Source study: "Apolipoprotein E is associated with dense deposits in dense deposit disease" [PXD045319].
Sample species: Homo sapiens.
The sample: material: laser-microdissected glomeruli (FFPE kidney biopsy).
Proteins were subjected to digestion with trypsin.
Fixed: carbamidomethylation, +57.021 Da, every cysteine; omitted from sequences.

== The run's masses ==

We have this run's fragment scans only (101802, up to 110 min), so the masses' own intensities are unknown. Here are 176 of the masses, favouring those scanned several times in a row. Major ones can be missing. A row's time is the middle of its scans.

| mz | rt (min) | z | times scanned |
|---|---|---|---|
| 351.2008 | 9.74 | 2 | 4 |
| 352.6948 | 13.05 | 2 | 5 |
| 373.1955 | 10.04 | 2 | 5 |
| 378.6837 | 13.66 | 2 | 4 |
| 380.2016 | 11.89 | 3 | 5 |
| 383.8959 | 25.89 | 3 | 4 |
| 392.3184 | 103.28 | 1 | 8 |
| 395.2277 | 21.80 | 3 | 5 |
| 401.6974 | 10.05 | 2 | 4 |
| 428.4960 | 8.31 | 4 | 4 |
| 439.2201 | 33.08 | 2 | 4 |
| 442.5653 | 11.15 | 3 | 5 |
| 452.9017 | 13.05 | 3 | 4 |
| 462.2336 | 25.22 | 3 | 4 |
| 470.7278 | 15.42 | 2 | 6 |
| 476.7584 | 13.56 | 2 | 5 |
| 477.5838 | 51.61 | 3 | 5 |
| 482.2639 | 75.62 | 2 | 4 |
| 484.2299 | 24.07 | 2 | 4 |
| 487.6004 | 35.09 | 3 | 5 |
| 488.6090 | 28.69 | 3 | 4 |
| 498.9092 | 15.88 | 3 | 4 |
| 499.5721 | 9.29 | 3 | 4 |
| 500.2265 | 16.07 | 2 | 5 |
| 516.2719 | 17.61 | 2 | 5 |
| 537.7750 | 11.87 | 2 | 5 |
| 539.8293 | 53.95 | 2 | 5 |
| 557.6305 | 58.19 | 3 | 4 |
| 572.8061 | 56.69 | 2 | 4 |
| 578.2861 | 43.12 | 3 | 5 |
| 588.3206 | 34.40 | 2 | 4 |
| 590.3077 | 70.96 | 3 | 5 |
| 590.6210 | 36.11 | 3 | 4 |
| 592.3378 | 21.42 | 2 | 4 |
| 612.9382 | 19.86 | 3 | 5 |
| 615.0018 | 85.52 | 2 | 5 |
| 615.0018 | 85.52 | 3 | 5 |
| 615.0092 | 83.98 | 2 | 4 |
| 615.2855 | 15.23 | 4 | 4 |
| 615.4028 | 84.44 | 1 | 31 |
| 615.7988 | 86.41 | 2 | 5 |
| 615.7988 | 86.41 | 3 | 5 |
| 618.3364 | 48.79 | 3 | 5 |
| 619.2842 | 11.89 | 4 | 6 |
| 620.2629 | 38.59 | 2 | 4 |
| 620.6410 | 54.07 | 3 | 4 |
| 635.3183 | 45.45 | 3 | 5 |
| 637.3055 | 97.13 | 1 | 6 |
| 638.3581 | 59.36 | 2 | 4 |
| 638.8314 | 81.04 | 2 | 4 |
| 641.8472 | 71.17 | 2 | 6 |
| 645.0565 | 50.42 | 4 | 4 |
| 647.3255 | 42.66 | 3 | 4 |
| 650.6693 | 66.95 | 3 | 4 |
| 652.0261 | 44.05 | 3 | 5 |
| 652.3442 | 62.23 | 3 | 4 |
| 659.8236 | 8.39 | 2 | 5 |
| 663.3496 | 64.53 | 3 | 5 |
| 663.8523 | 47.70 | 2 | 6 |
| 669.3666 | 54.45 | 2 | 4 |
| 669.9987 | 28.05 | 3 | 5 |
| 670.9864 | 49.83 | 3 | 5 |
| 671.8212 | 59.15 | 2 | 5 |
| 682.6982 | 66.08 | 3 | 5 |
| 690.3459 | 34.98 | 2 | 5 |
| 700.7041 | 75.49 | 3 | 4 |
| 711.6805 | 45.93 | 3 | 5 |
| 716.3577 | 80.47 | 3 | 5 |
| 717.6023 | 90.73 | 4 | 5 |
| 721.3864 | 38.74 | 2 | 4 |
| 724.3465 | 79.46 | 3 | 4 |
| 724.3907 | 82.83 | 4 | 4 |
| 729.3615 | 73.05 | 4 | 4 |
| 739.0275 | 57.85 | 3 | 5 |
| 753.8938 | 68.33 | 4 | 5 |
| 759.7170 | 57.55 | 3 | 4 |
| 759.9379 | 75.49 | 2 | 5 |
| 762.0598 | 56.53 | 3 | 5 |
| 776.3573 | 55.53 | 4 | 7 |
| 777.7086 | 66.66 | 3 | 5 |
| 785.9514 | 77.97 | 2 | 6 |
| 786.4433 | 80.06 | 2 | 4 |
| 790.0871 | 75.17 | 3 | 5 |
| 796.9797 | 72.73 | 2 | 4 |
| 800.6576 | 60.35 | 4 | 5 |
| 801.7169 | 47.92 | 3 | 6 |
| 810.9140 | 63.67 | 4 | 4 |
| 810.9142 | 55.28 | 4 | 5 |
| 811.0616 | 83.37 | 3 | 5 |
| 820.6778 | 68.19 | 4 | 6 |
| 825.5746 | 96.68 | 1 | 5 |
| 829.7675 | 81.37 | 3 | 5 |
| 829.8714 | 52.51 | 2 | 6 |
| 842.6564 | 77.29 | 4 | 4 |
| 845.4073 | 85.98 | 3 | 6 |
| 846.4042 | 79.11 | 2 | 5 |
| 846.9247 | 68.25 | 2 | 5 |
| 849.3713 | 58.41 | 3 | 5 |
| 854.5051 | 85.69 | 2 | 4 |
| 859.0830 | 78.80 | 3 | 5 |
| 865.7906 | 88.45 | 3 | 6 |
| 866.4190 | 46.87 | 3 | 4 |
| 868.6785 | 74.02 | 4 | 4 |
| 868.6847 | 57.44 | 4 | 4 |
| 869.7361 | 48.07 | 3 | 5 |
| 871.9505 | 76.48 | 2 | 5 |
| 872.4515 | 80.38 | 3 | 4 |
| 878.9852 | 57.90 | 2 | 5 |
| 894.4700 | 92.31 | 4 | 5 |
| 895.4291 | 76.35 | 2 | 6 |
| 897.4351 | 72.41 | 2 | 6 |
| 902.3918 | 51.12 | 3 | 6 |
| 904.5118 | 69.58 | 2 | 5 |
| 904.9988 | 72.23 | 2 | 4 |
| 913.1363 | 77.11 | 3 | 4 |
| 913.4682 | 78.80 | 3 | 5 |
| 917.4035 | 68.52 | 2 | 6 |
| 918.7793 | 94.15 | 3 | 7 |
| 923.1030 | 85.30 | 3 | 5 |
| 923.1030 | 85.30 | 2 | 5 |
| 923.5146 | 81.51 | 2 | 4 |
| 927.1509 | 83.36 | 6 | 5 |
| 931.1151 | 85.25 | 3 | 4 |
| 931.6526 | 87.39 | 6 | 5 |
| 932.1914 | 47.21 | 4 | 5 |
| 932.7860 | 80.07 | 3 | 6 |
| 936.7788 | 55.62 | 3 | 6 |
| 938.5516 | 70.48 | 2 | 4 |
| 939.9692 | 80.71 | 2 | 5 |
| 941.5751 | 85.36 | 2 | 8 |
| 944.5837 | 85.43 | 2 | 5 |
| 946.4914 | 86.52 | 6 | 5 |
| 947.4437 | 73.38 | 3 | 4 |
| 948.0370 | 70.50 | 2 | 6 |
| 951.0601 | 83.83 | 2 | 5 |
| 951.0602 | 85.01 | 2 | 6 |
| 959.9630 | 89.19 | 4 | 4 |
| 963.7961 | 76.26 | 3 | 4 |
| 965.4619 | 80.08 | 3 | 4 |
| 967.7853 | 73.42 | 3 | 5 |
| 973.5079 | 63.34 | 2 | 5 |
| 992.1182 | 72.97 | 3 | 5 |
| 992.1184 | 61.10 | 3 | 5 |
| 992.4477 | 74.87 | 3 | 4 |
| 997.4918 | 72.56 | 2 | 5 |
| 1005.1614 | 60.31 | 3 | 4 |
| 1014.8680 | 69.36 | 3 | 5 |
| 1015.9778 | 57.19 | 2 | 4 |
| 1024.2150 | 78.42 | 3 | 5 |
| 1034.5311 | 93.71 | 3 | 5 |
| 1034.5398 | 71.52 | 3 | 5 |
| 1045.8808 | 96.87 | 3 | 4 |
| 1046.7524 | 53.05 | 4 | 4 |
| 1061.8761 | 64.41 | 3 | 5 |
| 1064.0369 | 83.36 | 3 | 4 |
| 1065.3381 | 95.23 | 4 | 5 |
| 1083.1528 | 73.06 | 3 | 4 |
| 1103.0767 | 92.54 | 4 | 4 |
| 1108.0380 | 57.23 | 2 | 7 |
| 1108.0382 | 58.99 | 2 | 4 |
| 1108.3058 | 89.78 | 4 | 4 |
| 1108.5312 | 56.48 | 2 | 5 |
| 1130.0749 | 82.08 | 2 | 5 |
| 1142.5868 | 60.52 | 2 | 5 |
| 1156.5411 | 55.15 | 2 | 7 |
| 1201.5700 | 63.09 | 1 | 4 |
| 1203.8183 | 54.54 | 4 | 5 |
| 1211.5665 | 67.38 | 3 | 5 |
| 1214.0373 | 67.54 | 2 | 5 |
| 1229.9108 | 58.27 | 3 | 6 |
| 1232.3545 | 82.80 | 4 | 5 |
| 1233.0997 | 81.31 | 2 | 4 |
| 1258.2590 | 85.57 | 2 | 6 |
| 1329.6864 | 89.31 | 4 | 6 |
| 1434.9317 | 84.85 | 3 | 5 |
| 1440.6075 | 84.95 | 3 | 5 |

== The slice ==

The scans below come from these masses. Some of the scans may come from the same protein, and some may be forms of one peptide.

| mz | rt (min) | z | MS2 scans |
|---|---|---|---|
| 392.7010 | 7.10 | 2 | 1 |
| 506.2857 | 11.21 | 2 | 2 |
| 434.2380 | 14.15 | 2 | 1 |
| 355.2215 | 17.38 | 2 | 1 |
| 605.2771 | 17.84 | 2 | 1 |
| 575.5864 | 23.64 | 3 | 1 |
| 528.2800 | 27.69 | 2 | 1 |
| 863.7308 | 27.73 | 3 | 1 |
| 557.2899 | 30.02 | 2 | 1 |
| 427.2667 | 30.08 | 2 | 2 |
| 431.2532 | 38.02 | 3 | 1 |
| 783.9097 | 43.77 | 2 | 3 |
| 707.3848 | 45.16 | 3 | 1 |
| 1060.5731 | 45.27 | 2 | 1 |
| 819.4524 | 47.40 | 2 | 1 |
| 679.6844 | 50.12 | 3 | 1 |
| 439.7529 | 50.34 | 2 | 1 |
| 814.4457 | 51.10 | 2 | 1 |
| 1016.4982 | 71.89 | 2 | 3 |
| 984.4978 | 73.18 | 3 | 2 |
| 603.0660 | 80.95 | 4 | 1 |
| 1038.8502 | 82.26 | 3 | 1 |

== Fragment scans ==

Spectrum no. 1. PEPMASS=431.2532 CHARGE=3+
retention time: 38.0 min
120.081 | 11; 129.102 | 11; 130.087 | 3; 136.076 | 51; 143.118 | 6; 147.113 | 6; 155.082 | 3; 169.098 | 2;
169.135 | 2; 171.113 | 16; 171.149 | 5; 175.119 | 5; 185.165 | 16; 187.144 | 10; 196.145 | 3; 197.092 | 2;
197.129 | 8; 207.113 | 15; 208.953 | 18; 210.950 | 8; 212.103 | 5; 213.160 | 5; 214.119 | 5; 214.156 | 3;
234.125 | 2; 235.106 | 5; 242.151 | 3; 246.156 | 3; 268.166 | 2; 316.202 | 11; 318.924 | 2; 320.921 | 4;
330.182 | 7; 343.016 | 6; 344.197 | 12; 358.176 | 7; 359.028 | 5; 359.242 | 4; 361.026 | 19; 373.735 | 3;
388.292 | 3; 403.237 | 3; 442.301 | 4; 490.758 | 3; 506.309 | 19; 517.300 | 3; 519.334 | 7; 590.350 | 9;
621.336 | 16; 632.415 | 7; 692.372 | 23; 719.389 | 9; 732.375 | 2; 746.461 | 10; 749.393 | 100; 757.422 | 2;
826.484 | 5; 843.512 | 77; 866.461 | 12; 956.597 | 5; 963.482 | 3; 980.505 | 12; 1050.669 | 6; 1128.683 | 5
Putative IDs:
1. YATLPNIMK[+42.0470]AK - 90%
Protein: Electron transfer flavoprotein subunit beta (ETFB, P38117)
Peaks accounted for: [(147.113, "y1"), (388.292, "y3"), (519.334, "y4"), (632.415, "y5"), (746.461, "y6"), (373.735, "y6(2+)"), (843.512, "y7"), (956.597, "y8"), (1128.683, "y10"), (235.106, "b2"), (129.102, "y1-18"), (130.087, "y1-17"), (826.484, "y7-17"), (207.113, "a2"), (136.076, "immonium Y")]

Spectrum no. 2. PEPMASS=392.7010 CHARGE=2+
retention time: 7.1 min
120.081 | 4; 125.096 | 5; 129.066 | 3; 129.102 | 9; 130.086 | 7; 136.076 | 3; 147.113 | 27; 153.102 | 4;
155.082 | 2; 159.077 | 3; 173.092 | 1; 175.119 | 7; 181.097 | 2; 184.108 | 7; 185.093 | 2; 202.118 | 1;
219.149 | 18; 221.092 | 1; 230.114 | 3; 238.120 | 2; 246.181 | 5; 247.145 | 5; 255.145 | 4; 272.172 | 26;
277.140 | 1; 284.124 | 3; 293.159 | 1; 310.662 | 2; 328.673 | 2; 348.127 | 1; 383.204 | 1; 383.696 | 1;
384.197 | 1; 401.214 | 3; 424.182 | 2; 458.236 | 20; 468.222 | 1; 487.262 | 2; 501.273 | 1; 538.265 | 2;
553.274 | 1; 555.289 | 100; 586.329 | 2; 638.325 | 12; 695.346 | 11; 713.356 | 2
Putative IDs:
1. AGTPGEPR - 99%
Protein: Podocin (NPHS2, Q9NP85)
Peaks accounted for: [(175.119, "y1"), (272.172, "y2"), (401.214, "y3"), (458.236, "y4"), (555.289, "y5"), (328.673, "y6(2+)"), (713.356, "y7"), (129.066, "b2"), (230.114, "b3"), (255.145, "y2-17"), (383.204, "y3-18"), (538.265, "y5-17"), (638.325, "y6-18"), (695.346, "y7-18"), (202.118, "a3"), (383.696, "precursor-18(2+)"), (155.082, "PG internal"), (159.077, "GT internal"), (284.124, "PGE internal")]

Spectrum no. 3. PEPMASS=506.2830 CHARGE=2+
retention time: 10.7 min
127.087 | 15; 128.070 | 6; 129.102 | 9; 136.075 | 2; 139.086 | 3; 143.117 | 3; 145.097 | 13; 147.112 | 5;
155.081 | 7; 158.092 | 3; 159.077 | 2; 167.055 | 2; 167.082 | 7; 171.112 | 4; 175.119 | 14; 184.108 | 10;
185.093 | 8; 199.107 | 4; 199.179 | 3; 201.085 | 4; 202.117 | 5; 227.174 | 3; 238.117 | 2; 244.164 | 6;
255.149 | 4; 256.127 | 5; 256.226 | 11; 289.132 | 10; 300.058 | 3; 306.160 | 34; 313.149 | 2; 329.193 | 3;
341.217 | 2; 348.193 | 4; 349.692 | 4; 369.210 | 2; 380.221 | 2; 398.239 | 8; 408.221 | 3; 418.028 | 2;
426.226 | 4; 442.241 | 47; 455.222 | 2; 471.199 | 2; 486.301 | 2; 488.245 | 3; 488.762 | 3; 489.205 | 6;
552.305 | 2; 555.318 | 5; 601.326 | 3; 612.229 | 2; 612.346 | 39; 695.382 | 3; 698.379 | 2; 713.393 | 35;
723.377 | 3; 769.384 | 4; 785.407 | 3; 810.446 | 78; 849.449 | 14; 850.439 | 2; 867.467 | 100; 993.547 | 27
Putative IDs: unknown

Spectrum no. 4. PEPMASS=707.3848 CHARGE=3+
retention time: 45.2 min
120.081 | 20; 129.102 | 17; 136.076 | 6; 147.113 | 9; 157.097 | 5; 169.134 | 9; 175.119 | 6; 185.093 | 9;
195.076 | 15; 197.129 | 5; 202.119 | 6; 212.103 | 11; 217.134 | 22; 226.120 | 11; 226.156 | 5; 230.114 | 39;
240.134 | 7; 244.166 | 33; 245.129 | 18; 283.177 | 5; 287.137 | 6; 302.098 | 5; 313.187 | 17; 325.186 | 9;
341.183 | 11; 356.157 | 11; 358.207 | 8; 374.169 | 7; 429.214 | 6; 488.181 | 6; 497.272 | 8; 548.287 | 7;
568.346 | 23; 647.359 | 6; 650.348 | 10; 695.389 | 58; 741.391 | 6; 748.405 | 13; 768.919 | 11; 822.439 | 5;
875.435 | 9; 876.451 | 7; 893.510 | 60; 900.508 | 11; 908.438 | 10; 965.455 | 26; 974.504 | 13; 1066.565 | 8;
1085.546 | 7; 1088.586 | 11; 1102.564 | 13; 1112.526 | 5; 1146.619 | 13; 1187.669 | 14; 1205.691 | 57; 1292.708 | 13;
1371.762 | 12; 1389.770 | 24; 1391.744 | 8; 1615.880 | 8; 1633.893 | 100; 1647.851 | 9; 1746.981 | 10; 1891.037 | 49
Putative IDs:
1. TQGSLPFPSPSKPVEPLNPK - 99%
Protein: Podocin (NPHS2, Q9NP85)
Peaks accounted for: [(147.113, "y1"), (244.166, "y2"), (358.207, "y3"), (568.346, "y5"), (893.510, "y8"), (1205.691, "y11"), (1292.708, "y12"), (1389.770, "y13"), (695.389, "y13(2+)"), (768.919, "y14(2+)"), (1633.893, "y15"), (1746.981, "y16"), (1891.037, "y18"), (230.114, "b2"), (287.137, "b3"), (374.169, "b4"), (129.102, "y1-18"), (226.156, "y2-18"), (341.183, "y3-17"), (1187.669, "y11-18"), (1371.762, "y13-18"), (1615.880, "y15-18"), (212.103, "b2-18"), (356.157, "b4-18"), (202.119, "a2"), (157.097, "PS-28 internal"), (169.134, "PV-28 internal"), (185.093, "PS internal"), (197.129, "PV internal"), (217.134, "PF-28 internal"), (245.129, "PF internal"), (313.187, "PSK internal"), (325.186, "PLN internal"), (429.214, "PFPS internal"), (497.272, "PSPSK internal"), (650.348, "PVEPLN internal"), (120.081, "immonium F")]

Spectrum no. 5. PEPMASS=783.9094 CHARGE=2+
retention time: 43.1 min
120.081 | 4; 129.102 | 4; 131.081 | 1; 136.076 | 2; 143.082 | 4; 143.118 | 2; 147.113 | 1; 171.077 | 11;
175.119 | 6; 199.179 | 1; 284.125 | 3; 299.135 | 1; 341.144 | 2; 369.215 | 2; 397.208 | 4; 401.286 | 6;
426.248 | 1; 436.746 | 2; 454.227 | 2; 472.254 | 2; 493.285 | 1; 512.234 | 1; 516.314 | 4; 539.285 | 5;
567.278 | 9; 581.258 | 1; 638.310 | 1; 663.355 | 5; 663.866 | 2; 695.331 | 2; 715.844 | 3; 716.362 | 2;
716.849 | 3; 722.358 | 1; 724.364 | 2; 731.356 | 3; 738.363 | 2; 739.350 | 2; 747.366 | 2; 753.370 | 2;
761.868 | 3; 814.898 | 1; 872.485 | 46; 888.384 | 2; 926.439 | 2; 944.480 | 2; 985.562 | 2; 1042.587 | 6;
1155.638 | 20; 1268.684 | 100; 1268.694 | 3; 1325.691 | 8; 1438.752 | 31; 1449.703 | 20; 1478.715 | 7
Putative IDs:
1. GAP[+15.9949]GP[+15.9949]P[+15.9949]GLP[+15.9949]GSVDLLR - 75%
Protein: Collagen alpha-4(IV) chain (COL4A4, P53420), if the peptide is right
Peaks accounted for: [(175.119, "y1"), (401.286, "y3"), (516.314, "y4"), (872.485, "y8"), (436.746, "y8(2+)"), (985.562, "y9"), (493.285, "y9(2+)"), (1042.587, "y10"), (1155.638, "y11"), (1268.684, "y12"), (663.355, "y13(2+)"), (1438.752, "y14"), (299.135, "b4"), (695.331, "b8"), (143.082, "P[+15.9949]G-28 internal"), (171.077, "P[+15.9949]G internal"), (284.125, "P[+15.9949]GP[+15.9949] internal"), (341.144, "GP[+15.9949]P[+15.9949]G internal"), (397.208, "P[+15.9949]P[+15.9949]GL internal"), (454.227, "P[+15.9949]GLP[+15.9949]G internal"), (567.278, "P[+15.9949]GP[+15.9949]P[+15.9949]GL internal")]

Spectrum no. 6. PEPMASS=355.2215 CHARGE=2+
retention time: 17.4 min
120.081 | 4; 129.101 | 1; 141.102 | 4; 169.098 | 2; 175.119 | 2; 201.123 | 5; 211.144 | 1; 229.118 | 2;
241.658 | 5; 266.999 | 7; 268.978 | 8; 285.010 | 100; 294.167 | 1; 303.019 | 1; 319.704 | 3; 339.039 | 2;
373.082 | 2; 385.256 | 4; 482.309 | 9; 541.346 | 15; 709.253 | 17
Putative IDs:
1. APPLVGR - 90%
Protein: Sideroflexin-2 (SFXN2, Q96NB2)
Peaks accounted for: [(175.119, "y1"), (541.346, "y5"), (319.704, "y6(2+)"), (169.098, "b2"), (141.102, "a2")]

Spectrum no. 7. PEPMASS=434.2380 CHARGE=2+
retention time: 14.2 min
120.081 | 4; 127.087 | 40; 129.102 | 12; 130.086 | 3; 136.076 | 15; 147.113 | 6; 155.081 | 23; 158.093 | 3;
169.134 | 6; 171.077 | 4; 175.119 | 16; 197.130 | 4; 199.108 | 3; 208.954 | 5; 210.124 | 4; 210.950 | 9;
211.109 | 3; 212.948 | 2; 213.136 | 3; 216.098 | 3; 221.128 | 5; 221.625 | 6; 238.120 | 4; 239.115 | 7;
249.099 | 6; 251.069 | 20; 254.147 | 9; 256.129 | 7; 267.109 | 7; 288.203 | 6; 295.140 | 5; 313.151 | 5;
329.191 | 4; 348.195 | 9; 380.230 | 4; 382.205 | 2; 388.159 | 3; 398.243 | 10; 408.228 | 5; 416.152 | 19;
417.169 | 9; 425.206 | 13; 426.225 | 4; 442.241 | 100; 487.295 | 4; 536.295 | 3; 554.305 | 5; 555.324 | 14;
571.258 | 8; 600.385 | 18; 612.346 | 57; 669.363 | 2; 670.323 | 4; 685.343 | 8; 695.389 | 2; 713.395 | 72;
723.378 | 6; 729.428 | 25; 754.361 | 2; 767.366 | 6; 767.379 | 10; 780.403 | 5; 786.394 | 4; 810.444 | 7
Putative IDs:
1. GPTGLP[+15.9949]GPR - 75%
Protein: Collagen alpha-4(IV) chain (COL4A4, P53420), if the peptide is right
Peaks accounted for: [(175.119, "y1"), (329.191, "y3"), (442.241, "y4"), (221.625, "y4(2+)"), (555.324, "y5"), (612.346, "y6"), (713.395, "y7"), (810.444, "y8"), (155.081, "b2"), (256.129, "b3"), (313.151, "b4"), (158.093, "y1-17"), (695.389, "y7-18"), (348.195, "y7-18(2+)"), (238.120, "b3-18"), (295.140, "b4-18"), (408.228, "b5-18"), (127.087, "a2"), (171.077, "P[+15.9949]G internal"), (199.108, "PT internal")]

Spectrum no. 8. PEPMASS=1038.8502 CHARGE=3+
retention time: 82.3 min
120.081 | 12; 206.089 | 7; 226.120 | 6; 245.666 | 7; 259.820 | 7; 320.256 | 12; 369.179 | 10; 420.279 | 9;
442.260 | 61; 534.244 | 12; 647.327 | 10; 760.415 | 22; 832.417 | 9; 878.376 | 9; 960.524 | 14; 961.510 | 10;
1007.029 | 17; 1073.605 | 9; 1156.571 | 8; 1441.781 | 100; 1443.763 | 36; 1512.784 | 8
Putative IDs:
1. ALQCAAGGNVNVEMNAAPGVDLTVLLNNMR picked at isotope +2 - 55%
Protein: Keratin, type I cytoskeletal 27 (KRT27, Q7Z3Y8) (or a close relative), a common contaminant, if the peptide is right
Peaks accounted for: [(534.244, "y4"), (647.327, "y5"), (760.415, "y6"), (960.524, "y8"), (1073.605, "y9"), (1441.781, "y13"), (226.120, "APG internal")]

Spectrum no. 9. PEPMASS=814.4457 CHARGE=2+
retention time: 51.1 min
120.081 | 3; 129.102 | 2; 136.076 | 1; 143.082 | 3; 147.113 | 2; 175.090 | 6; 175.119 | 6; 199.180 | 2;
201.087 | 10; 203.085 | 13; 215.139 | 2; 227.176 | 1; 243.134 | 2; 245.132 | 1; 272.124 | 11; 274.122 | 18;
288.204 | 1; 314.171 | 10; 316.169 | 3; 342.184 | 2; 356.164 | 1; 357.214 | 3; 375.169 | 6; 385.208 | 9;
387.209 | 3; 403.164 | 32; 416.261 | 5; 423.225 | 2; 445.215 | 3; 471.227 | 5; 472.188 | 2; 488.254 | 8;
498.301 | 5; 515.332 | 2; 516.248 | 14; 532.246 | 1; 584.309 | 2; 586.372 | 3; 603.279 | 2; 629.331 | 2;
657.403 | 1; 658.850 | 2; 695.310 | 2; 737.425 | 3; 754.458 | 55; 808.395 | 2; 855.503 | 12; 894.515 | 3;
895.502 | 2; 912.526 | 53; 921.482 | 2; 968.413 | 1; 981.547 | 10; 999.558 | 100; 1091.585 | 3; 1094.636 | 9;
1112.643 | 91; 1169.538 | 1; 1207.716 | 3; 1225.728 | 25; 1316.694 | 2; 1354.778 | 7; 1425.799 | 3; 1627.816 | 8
Putative IDs:
1. MAAEILSGTPAAVQLR - 99%
Protein: Podocin (NPHS2, Q9NP85)
Peaks accounted for: [(175.119, "y1"), (288.204, "y2"), (416.261, "y3"), (515.332, "y4"), (586.372, "y5"), (657.403, "y6"), (754.458, "y7"), (855.503, "y8"), (912.526, "y9"), (999.558, "y10"), (1112.643, "y11"), (1225.728, "y12"), (1354.778, "y13"), (1425.799, "y14"), (203.085, "b2"), (274.122, "b3"), (403.164, "b4"), (516.248, "b5"), (629.331, "b6"), (498.301, "y4-17"), (737.425, "y7-17"), (894.515, "y9-18"), (895.502, "y9-17"), (981.547, "y10-18"), (1094.636, "y11-18"), (1207.716, "y12-18"), (175.090, "a2"), (375.169, "a4"), (488.254, "a5"), (143.082, "AA internal"), (199.180, "IL-28 internal"), (201.087, "AE internal"), (215.139, "EI-28 internal"), (227.176, "IL internal"), (243.134, "EI internal"), (272.124, "AAE internal"), (314.171, "AEI internal"), (385.208, "AAEI internal")]

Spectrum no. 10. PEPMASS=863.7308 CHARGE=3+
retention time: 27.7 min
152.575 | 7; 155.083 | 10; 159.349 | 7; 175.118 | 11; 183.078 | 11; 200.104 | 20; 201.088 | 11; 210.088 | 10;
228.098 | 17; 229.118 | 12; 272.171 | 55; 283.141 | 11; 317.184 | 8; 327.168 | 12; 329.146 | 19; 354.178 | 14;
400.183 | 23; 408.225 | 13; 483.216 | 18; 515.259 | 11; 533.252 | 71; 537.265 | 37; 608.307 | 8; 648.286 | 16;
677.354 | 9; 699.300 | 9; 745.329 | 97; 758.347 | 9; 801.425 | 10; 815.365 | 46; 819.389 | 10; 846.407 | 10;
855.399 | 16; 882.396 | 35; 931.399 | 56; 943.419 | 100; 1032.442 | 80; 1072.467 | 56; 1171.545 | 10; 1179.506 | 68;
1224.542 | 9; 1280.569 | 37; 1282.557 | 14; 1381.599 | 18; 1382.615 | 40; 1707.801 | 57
Putative IDs:
1. AQEAPGQAEPPAAAEVQ[+0.9840]GAGNENEPR - 90%
Protein: Na(+)/H(+) exchange regulatory cofactor NHE-RF1 (NHERF1, O14745)
Peaks accounted for: [(175.118, "y1"), (272.171, "y2"), (515.259, "y4"), (758.347, "y6"), (815.365, "y7"), (943.419, "y9"), (1072.467, "y10"), (1171.545, "y11"), (1707.801, "y17"), (200.104, "b2"), (329.146, "b3"), (400.183, "b4"), (882.396, "b9"), (1282.557, "y12-18"), (183.078, "b2-17"), (283.141, "PGQ internal"), (354.178, "APGQ internal"), (408.225, "PPAAA internal"), (537.265, "PPAAAE internal")]

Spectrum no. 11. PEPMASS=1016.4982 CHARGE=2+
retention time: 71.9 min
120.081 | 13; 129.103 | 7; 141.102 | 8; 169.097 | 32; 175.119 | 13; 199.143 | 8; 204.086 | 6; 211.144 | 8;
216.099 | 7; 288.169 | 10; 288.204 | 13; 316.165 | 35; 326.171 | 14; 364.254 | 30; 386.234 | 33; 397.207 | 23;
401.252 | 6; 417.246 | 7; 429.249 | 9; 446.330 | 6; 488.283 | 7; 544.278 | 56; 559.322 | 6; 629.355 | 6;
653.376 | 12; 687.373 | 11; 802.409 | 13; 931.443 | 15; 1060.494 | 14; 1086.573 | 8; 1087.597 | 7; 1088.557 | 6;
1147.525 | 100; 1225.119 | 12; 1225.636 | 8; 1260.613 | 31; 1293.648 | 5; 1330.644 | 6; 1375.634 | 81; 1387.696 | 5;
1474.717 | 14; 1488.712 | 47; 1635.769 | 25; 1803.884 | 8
Putative IDs:
1. [+42.0106]-SVPAFIDISEEDQAAELR - 99%
Protein: Eukaryotic translation initiation factor 3 subunit M (EIF3M, Q7L2H7)
Peaks accounted for: [(175.119, "y1"), (288.204, "y2"), (417.246, "y3"), (488.283, "y4"), (559.322, "y5"), (687.373, "y6"), (802.409, "y7"), (931.443, "y8"), (1060.494, "y9"), (1147.525, "y10"), (1260.613, "y11"), (1375.634, "y12"), (1488.712, "y13"), (1635.769, "y14"), (1803.884, "y16"), (326.171, "b3"), (397.207, "b4"), (544.278, "b5"), (141.102, "PA-28 internal"), (169.097, "PA internal"), (316.165, "PAF internal"), (429.249, "PAFI internal"), (120.081, "immonium F")]

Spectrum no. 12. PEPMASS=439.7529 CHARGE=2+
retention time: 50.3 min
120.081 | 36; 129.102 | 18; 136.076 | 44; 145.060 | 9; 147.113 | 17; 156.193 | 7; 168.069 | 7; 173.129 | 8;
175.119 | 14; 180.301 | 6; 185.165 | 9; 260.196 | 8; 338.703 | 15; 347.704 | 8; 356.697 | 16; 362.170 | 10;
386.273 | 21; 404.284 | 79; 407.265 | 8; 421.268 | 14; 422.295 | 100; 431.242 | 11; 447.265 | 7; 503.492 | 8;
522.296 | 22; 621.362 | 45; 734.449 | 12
Putative IDs:
1. GSLVDFIK - 95%
Protein: Solute carrier organic anion transporter family member 2A1 (SLCO2A1, Q92959) (or a close relative)
Peaks accounted for: [(147.113, "y1"), (260.196, "y2"), (407.265, "y3"), (522.296, "y4"), (621.362, "y5"), (734.449, "y6"), (145.060, "b2"), (129.102, "y1-18"), (431.242, "precursor-17(2+)"), (362.170, "VDF internal"), (120.081, "immonium F")]

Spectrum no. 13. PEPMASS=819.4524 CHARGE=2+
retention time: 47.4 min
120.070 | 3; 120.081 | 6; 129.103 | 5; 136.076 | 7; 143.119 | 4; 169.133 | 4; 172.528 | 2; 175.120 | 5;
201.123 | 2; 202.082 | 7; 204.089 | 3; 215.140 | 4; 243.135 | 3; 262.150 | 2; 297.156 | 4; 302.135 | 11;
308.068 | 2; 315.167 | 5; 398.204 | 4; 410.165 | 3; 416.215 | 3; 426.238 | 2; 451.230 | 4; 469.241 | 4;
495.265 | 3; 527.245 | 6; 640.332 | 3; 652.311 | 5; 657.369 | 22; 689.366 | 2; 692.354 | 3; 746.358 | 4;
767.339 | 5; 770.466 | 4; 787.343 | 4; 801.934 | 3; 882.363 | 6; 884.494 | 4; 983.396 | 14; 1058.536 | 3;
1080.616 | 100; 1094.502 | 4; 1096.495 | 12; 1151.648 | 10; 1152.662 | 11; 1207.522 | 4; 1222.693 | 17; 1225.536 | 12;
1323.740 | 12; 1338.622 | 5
Putative IDs:
1. NSLTAAPVNLPGTNLR - 99%
Protein: Leucine-rich repeat transmembrane protein FLRT3 (FLRT3, Q9NZU0)
Peaks accounted for: [(175.120, "y1"), (657.369, "y6"), (884.494, "y8"), (1080.616, "y10"), (1151.648, "y11"), (1222.693, "y12"), (1323.740, "y13"), (202.082, "b2"), (315.167, "b3"), (416.215, "b4"), (297.156, "b3-18"), (398.204, "b4-18"), (469.241, "b5-18"), (201.123, "SL internal"), (215.140, "LT internal")]

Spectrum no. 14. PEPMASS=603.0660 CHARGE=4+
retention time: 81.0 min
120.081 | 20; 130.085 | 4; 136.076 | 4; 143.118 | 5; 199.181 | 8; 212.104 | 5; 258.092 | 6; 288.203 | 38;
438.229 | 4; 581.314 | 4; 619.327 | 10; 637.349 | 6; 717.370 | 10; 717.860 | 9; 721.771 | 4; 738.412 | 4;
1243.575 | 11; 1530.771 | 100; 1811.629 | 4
Putative IDs: unknown

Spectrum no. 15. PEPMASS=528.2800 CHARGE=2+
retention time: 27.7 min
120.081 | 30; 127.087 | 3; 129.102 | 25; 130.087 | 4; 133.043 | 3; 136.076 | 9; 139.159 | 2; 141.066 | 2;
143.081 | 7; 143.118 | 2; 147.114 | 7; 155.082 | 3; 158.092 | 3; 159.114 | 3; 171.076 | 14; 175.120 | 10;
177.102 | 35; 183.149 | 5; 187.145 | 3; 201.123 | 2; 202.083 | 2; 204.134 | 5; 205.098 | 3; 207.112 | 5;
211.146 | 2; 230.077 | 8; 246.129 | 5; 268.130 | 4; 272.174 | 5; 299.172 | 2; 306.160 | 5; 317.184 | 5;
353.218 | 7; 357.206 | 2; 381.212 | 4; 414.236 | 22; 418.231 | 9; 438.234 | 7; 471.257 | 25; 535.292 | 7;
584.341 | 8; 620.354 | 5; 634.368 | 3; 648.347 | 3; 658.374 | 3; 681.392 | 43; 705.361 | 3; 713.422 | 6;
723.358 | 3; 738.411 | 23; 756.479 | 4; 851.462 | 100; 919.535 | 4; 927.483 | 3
Putative IDs:
1. GFP[+15.9949]GPLGPP[+15.9949]GK - 75%
Protein: Collagen alpha-4(IV) chain (COL4A4, P53420), if the peptide is right
Peaks accounted for: [(147.114, "y1"), (204.134, "y2"), (317.184, "y3"), (414.236, "y4"), (471.257, "y5"), (584.341, "y6"), (681.392, "y7"), (738.411, "y8"), (851.462, "y9"), (205.098, "b2"), (129.102, "y1-18"), (130.087, "y1-17"), (299.172, "y3-18"), (177.102, "a2"), (127.087, "GP-28 internal"), (143.081, "P[+15.9949]G-28 internal"), (155.082, "GP internal"), (171.076, "P[+15.9949]G internal"), (183.149, "PL-28 internal"), (211.146, "PL internal"), (268.130, "P[+15.9949]GP internal"), (381.212, "P[+15.9949]GPL internal"), (438.234, "P[+15.9949]GPLG internal"), (535.292, "P[+15.9949]GPLGP internal"), (120.081, "immonium F")]

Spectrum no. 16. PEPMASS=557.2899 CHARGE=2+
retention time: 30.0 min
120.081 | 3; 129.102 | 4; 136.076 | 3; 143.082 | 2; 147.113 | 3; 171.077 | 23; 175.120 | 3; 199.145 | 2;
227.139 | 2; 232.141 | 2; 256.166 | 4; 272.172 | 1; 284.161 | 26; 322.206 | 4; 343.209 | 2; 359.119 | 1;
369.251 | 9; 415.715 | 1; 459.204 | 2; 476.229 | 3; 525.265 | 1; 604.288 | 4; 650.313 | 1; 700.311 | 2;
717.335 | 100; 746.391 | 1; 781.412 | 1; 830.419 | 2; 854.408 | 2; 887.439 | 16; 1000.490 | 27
Putative IDs:
1. IP[+15.9949]GLP[+15.9949]GAP[+15.9949]GMR - 75%
2. IP[+15.9949]GLP[+15.9949]GAPGM[+15.9949]R - 10%
Protein: Collagen alpha-4(IV) chain (COL4A4, P53420)
Peaks accounted for under the best match: [(175.120, "y1"), (476.229, "y4"), (604.288, "y6"), (717.335, "y7"), (830.419, "y8"), (415.715, "y8(2+)"), (887.439, "y9"), (1000.490, "y10"), (227.139, "b2"), (284.161, "b3"), (459.204, "y4-17"), (700.311, "y7-17"), (199.145, "a2"), (256.166, "a3"), (143.082, "P[+15.9949]G-28 internal"), (171.077, "P[+15.9949]G internal"), (525.265, "P[+15.9949]GLP[+15.9949]GA internal")]

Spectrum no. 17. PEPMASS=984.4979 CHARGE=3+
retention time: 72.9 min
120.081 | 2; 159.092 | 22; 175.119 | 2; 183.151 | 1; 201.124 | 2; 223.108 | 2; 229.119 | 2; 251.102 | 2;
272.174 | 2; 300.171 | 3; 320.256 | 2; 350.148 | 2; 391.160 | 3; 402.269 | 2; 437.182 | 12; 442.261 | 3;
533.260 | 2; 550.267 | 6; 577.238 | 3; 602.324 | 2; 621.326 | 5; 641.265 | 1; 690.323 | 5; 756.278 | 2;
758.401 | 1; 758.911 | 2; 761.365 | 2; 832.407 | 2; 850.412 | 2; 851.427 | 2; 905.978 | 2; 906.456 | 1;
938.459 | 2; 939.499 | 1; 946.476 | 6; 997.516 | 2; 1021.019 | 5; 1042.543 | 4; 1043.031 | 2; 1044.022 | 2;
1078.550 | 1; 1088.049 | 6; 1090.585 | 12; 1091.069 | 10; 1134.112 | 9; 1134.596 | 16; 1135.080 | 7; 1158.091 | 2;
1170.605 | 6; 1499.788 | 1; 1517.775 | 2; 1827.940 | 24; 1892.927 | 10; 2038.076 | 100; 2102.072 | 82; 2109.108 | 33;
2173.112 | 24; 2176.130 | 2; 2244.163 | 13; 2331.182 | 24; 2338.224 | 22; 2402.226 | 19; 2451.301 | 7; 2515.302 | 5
Putative IDs:
1. SYWLASAAPLPM[+15.9949]MPLSEEAIRPYVSR - 50%
2. SYWLASAAPLPMM[+15.9949]PLSEEAIRPYVSR - 40%
Protein: Collagen alpha-4(IV) chain (COL4A4, P53420)
Peaks accounted for under the best match: [(175.119, "y1"), (621.326, "y5"), (1090.585, "y9"), (758.911, "y13(2+)"), (946.476, "y16(2+)"), (2102.072, "y18"), (2173.112, "y19"), (2244.163, "y20"), (2402.226, "y22"), (2515.302, "y23"), (251.102, "b2"), (437.182, "b3"), (550.267, "b4"), (850.412, "b8"), (2331.182, "b21"), (1499.788, "y13-17"), (1827.940, "y16-64"), (2038.076, "y18-64"), (1043.031, "y18-17(2+)"), (2109.108, "y19-64"), (1078.550, "y19-17(2+)"), (2338.224, "y22-64"), (2451.301, "y23-64"), (690.323, "b6-18"), (761.365, "b7-18"), (832.407, "b8-18"), (1042.543, "b10-18"), (223.108, "a2"), (201.124, "LS internal"), (272.174, "WL-28 internal"), (300.171, "WL internal"), (350.148, "YW internal"), (159.092, "immonium W")]

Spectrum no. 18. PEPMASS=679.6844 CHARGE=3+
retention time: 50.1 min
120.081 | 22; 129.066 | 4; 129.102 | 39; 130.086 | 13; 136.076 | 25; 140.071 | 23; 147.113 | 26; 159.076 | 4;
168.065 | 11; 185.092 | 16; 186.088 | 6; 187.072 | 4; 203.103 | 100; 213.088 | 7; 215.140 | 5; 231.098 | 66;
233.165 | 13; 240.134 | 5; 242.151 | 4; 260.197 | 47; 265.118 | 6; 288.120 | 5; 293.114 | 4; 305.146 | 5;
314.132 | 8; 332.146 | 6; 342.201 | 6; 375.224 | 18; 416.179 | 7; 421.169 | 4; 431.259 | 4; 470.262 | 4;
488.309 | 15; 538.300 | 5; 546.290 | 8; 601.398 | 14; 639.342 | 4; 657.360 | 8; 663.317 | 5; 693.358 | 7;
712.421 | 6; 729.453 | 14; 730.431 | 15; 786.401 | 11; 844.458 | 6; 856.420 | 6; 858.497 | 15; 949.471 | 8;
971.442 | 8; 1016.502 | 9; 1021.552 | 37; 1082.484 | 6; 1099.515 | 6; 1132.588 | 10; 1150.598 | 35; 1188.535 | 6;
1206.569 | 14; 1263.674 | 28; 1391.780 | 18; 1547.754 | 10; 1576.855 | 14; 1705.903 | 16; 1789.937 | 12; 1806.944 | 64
Putative IDs:
1. TETEGQKLEYEQLLDIK - 99%
Protein: Keratin, type I cytoskeletal 27 (KRT27, Q7Z3Y8) (or a close relative), a common contaminant
Peaks accounted for: [(147.113, "y1"), (260.197, "y2"), (375.224, "y3"), (488.309, "y4"), (601.398, "y5"), (729.453, "y6"), (858.497, "y7"), (1021.552, "y8"), (1150.598, "y9"), (1263.674, "y10"), (1391.780, "y11"), (1576.855, "y13"), (1705.903, "y14"), (1806.944, "y15"), (231.098, "b2"), (332.146, "b3"), (1016.502, "b9"), (129.102, "y1-18"), (130.086, "y1-17"), (712.421, "y6-17"), (1132.588, "y9-18"), (844.458, "y14-18(2+)"), (1789.937, "y15-17"), (213.088, "b2-18"), (314.132, "b3-18"), (203.103, "a2"), (159.076, "EG-28 internal"), (186.088, "GQ internal"), (187.072, "EG internal"), (242.151, "QL internal"), (265.118, "EY-28 internal"), (288.120, "TEG internal"), (293.114, "EY internal"), (342.201, "LLD internal"), (416.179, "TEGQ internal"), (470.262, "QLLD internal"), (136.076, "immonium Y")]
Another precursor seems to contribute: FLQDYFDGNLK, 2+, precursor 680.33. Ions: y4 431.259, y5 546.290, y6 693.358, y7 856.420, y8 971.442

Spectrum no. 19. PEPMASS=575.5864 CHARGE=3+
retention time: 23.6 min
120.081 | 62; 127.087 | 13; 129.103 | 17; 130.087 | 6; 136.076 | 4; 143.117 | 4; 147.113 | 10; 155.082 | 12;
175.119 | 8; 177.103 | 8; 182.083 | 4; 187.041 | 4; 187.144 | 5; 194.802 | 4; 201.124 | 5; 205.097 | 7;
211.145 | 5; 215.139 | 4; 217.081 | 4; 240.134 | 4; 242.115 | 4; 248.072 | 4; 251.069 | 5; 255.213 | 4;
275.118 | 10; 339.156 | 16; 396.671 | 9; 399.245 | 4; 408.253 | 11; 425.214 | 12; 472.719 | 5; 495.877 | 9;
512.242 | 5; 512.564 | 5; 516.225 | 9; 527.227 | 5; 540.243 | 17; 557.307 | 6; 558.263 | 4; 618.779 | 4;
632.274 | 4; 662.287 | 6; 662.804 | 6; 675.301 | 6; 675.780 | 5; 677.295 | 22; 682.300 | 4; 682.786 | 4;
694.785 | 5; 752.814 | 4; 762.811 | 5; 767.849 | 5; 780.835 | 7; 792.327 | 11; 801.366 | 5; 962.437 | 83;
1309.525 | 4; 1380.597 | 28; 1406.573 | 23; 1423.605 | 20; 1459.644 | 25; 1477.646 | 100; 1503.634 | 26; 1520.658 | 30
Putative IDs:
1. FGPGSCRGLDHDYSR picked at isotope +1 - 90%
Protein: Keratin, type I cytoskeletal 27 (KRT27, Q7Z3Y8) (or a close relative), a common contaminant
Peaks accounted for: [(175.119, "y1"), (425.214, "y3"), (540.243, "y4"), (677.295, "y5"), (339.156, "y5(2+)"), (792.327, "y6"), (396.671, "y6(2+)"), (962.437, "y8"), (205.097, "b2"), (472.719, "y8-18(2+)"), (177.103, "a2"), (242.115, "PGS internal"), (120.081, "immonium F"), (136.076, "immonium Y")]

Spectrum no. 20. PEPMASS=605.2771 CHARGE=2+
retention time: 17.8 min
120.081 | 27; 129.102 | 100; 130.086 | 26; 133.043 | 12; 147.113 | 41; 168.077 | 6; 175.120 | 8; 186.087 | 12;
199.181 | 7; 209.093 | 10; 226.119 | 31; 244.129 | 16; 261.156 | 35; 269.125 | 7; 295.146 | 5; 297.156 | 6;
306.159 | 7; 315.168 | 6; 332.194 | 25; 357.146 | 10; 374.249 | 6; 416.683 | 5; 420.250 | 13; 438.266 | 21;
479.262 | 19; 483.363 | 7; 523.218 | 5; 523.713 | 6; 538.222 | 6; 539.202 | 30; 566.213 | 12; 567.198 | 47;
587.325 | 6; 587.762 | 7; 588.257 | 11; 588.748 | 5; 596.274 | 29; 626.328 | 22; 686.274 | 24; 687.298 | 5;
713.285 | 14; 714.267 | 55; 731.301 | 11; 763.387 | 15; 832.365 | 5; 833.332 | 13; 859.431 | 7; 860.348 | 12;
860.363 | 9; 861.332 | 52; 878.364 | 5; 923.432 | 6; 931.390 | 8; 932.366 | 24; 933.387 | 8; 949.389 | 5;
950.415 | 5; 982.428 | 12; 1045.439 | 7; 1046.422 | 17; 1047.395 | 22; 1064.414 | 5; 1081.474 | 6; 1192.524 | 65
Putative IDs:
1. QGTCHFFANK - 99%
Protein: Collagen alpha-4(IV) chain (COL4A4, P53420)
Peaks accounted for: [(147.113, "y1"), (261.156, "y2"), (332.194, "y3"), (479.262, "y4"), (626.328, "y5"), (763.387, "y6"), (923.432, "y7"), (1081.474, "y9"), (186.087, "b2"), (731.301, "b6"), (878.364, "b7"), (949.389, "b8"), (129.102, "y1-18"), (130.086, "y1-17"), (244.129, "y2-17"), (315.168, "y3-17"), (168.077, "b2-18"), (269.125, "b3-18"), (566.213, "b5-18"), (567.198, "b5-17"), (713.285, "b6-18"), (714.267, "b6-17"), (357.146, "b6-18(2+)"), (860.348, "b7-18"), (861.332, "b7-17"), (931.390, "b8-18"), (932.366, "b8-17"), (1045.439, "b9-18"), (1046.422, "b9-17"), (523.218, "b9-18(2+)"), (523.713, "b9-17(2+)"), (596.274, "precursor-18(2+)"), (295.146, "FF internal"), (120.081, "immonium F"), (133.043, "immonium C(cam)")]

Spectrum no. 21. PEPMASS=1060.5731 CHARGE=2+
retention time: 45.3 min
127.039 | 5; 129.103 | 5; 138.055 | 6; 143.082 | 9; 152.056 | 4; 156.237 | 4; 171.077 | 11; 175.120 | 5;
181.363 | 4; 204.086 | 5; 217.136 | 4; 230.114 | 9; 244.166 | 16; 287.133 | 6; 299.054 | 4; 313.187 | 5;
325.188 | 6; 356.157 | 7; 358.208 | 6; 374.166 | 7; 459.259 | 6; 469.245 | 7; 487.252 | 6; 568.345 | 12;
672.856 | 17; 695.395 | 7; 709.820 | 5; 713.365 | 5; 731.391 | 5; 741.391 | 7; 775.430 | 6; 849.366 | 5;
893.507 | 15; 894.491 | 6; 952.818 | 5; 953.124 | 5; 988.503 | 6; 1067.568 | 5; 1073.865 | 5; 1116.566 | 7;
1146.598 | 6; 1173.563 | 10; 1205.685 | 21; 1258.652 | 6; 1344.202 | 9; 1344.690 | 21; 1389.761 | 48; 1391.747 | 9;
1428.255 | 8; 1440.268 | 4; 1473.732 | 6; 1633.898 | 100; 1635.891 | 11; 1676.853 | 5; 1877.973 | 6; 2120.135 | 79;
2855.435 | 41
Same neutral mass as scan 4, in a different charge state and at about the same time. Shared peaks include scan 4's y2, y3, y5, y8, y11, y13, y13(2+) and y15.
Putative IDs:
1. TQGSLPFPSPSKPVEPLNPK - 99%
Protein: Podocin (NPHS2, Q9NP85)
Peaks accounted for: [(244.166, "y2"), (358.208, "y3"), (568.345, "y5"), (893.507, "y8"), (1205.685, "y11"), (1389.761, "y13"), (695.395, "y13(2+)"), (1633.898, "y15"), (230.114, "b2"), (287.133, "b3"), (374.166, "b4"), (487.252, "b5"), (129.103, "y1-18"), (356.157, "b4-18"), (469.245, "b5-18"), (713.365, "b7-18"), (459.259, "a5"), (2120.135, "precursor"), (313.187, "PSK internal"), (325.188, "PLN internal")]

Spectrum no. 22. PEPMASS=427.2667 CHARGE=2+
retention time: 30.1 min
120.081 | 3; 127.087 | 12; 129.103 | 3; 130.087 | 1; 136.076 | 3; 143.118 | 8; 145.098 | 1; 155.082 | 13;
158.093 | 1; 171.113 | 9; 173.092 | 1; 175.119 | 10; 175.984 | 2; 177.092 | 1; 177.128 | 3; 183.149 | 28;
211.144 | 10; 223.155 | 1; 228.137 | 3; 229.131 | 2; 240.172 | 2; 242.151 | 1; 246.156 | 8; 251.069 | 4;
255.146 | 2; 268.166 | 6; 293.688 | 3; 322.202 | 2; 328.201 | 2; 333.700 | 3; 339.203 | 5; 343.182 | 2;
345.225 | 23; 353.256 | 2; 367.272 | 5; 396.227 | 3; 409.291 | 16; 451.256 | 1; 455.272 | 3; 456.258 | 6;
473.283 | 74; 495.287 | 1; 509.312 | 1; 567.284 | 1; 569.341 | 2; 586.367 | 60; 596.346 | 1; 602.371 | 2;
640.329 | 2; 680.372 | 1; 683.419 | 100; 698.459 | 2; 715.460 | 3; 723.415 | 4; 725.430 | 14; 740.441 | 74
Putative IDs:
1. LGPLQVAR - 99%
Protein: Electron transfer flavoprotein subunit beta (ETFB, P38117)
Peaks accounted for: [(175.119, "y1"), (246.156, "y2"), (345.225, "y3"), (473.283, "y4"), (586.367, "y5"), (293.688, "y5(2+)"), (683.419, "y6"), (740.441, "y7"), (171.113, "b2"), (268.166, "b3"), (509.312, "b5"), (158.093, "y1-17"), (229.131, "y2-17"), (328.201, "y3-17"), (455.272, "y4-18"), (456.258, "y4-17"), (569.341, "y5-17"), (333.700, "y6-17(2+)"), (723.415, "y7-17"), (143.118, "a2"), (240.172, "a3"), (127.087, "GP-28 internal"), (155.082, "GP internal"), (183.149, "PL-28 internal"), (211.144, "PL internal"), (242.151, "LQ internal"), (339.203, "PLQ internal"), (396.227, "GPLQ internal")]

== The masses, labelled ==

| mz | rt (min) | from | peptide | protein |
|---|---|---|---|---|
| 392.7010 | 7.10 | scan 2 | AGTPGEPR | NPHS2 |
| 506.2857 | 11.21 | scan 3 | unassigned | - |
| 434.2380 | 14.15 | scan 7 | GPTGLP[+15.9949]GPR (uncertain) | COL4A4, if the peptide is right |
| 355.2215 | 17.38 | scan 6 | APPLVGR | SFXN2 |
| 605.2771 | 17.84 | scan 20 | QGTCHFFANK | COL4A4 |
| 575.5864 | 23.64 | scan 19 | FGPGSCRGLDHDYSR picked at isotope +1 | KRT27 (or a close relative), a contaminant |
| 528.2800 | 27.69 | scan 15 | GFP[+15.9949]GPLGPP[+15.9949]GK (uncertain) | COL4A4, if the peptide is right |
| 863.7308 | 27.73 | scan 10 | AQEAPGQAEPPAAAEVQ[+0.9840]GAGNENEPR | NHERF1 |
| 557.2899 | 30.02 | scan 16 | IP[+15.9949]GLP[+15.9949]GAP[+15.9949]GMR (site uncertain) | COL4A4 |
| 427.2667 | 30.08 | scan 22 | LGPLQVAR | ETFB |
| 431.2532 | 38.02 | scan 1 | YATLPNIMK[+42.0470]AK | ETFB |
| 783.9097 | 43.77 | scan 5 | GAP[+15.9949]GP[+15.9949]P[+15.9949]GLP[+15.9949]GSVDLLR (uncertain) | COL4A4, if the peptide is right |
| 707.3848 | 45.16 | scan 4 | TQGSLPFPSPSKPVEPLNPK | NPHS2 |
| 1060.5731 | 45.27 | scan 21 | TQGSLPFPSPSKPVEPLNPK | NPHS2 |
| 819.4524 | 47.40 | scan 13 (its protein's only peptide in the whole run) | NSLTAAPVNLPGTNLR | FLRT3 (rests on one peptide) |
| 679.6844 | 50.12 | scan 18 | TETEGQKLEYEQLLDIK | KRT27 (or a close relative), a contaminant |
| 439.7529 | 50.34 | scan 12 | GSLVDFIK | SLCO2A1 (or a close relative) |
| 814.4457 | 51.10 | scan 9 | MAAEILSGTPAAVQLR | NPHS2 |
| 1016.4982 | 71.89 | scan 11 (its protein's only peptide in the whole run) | [+42.0106]-SVPAFIDISEEDQAAELR | EIF3M (rests on one peptide) |
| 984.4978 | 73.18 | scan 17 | SYWLASAAPLPM[+15.9949]MPLSEEAIRPYVSR (site uncertain) | COL4A4 |
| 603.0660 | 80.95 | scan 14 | unassigned | - |
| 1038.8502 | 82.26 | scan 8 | ALQCAAGGNVNVEMNAAPGVDLTVLLNNMR picked at isotope +2 (uncertain) | KRT27 (or a close relative), a contaminant, if the peptide is right |

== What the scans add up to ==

- Scans 1 and 22: 2 peptides of Electron transfer flavoprotein subunit beta (ETFB, P38117). These scans cover residues 99-106 and 192-202 of its 255 residues.
- Scans 2, 4, 9 and 21: 3 peptides of Podocin (NPHS2, Q9NP85). These scans cover residues 51-58, 307-322 and 357-376 of its 383 residues.
- Scans 16, 17 and 20: 3 peptides of Collagen alpha-4(IV) chain (COL4A4, P53420). These scans cover residues 1378-1388, 1540-1565 and 1638-1647 of its 1690 residues. Scans 5, 7 and 15 may belong here too.
- Scans 18 and 19: 2 peptides of Keratin, type I cytoskeletal 27 (KRT27, Q7Z3Y8), a common contaminant. These scans cover residues 123-137 and 362-378 of its 459 residues. Each could also come from a close relative. Scan 8 may belong here too.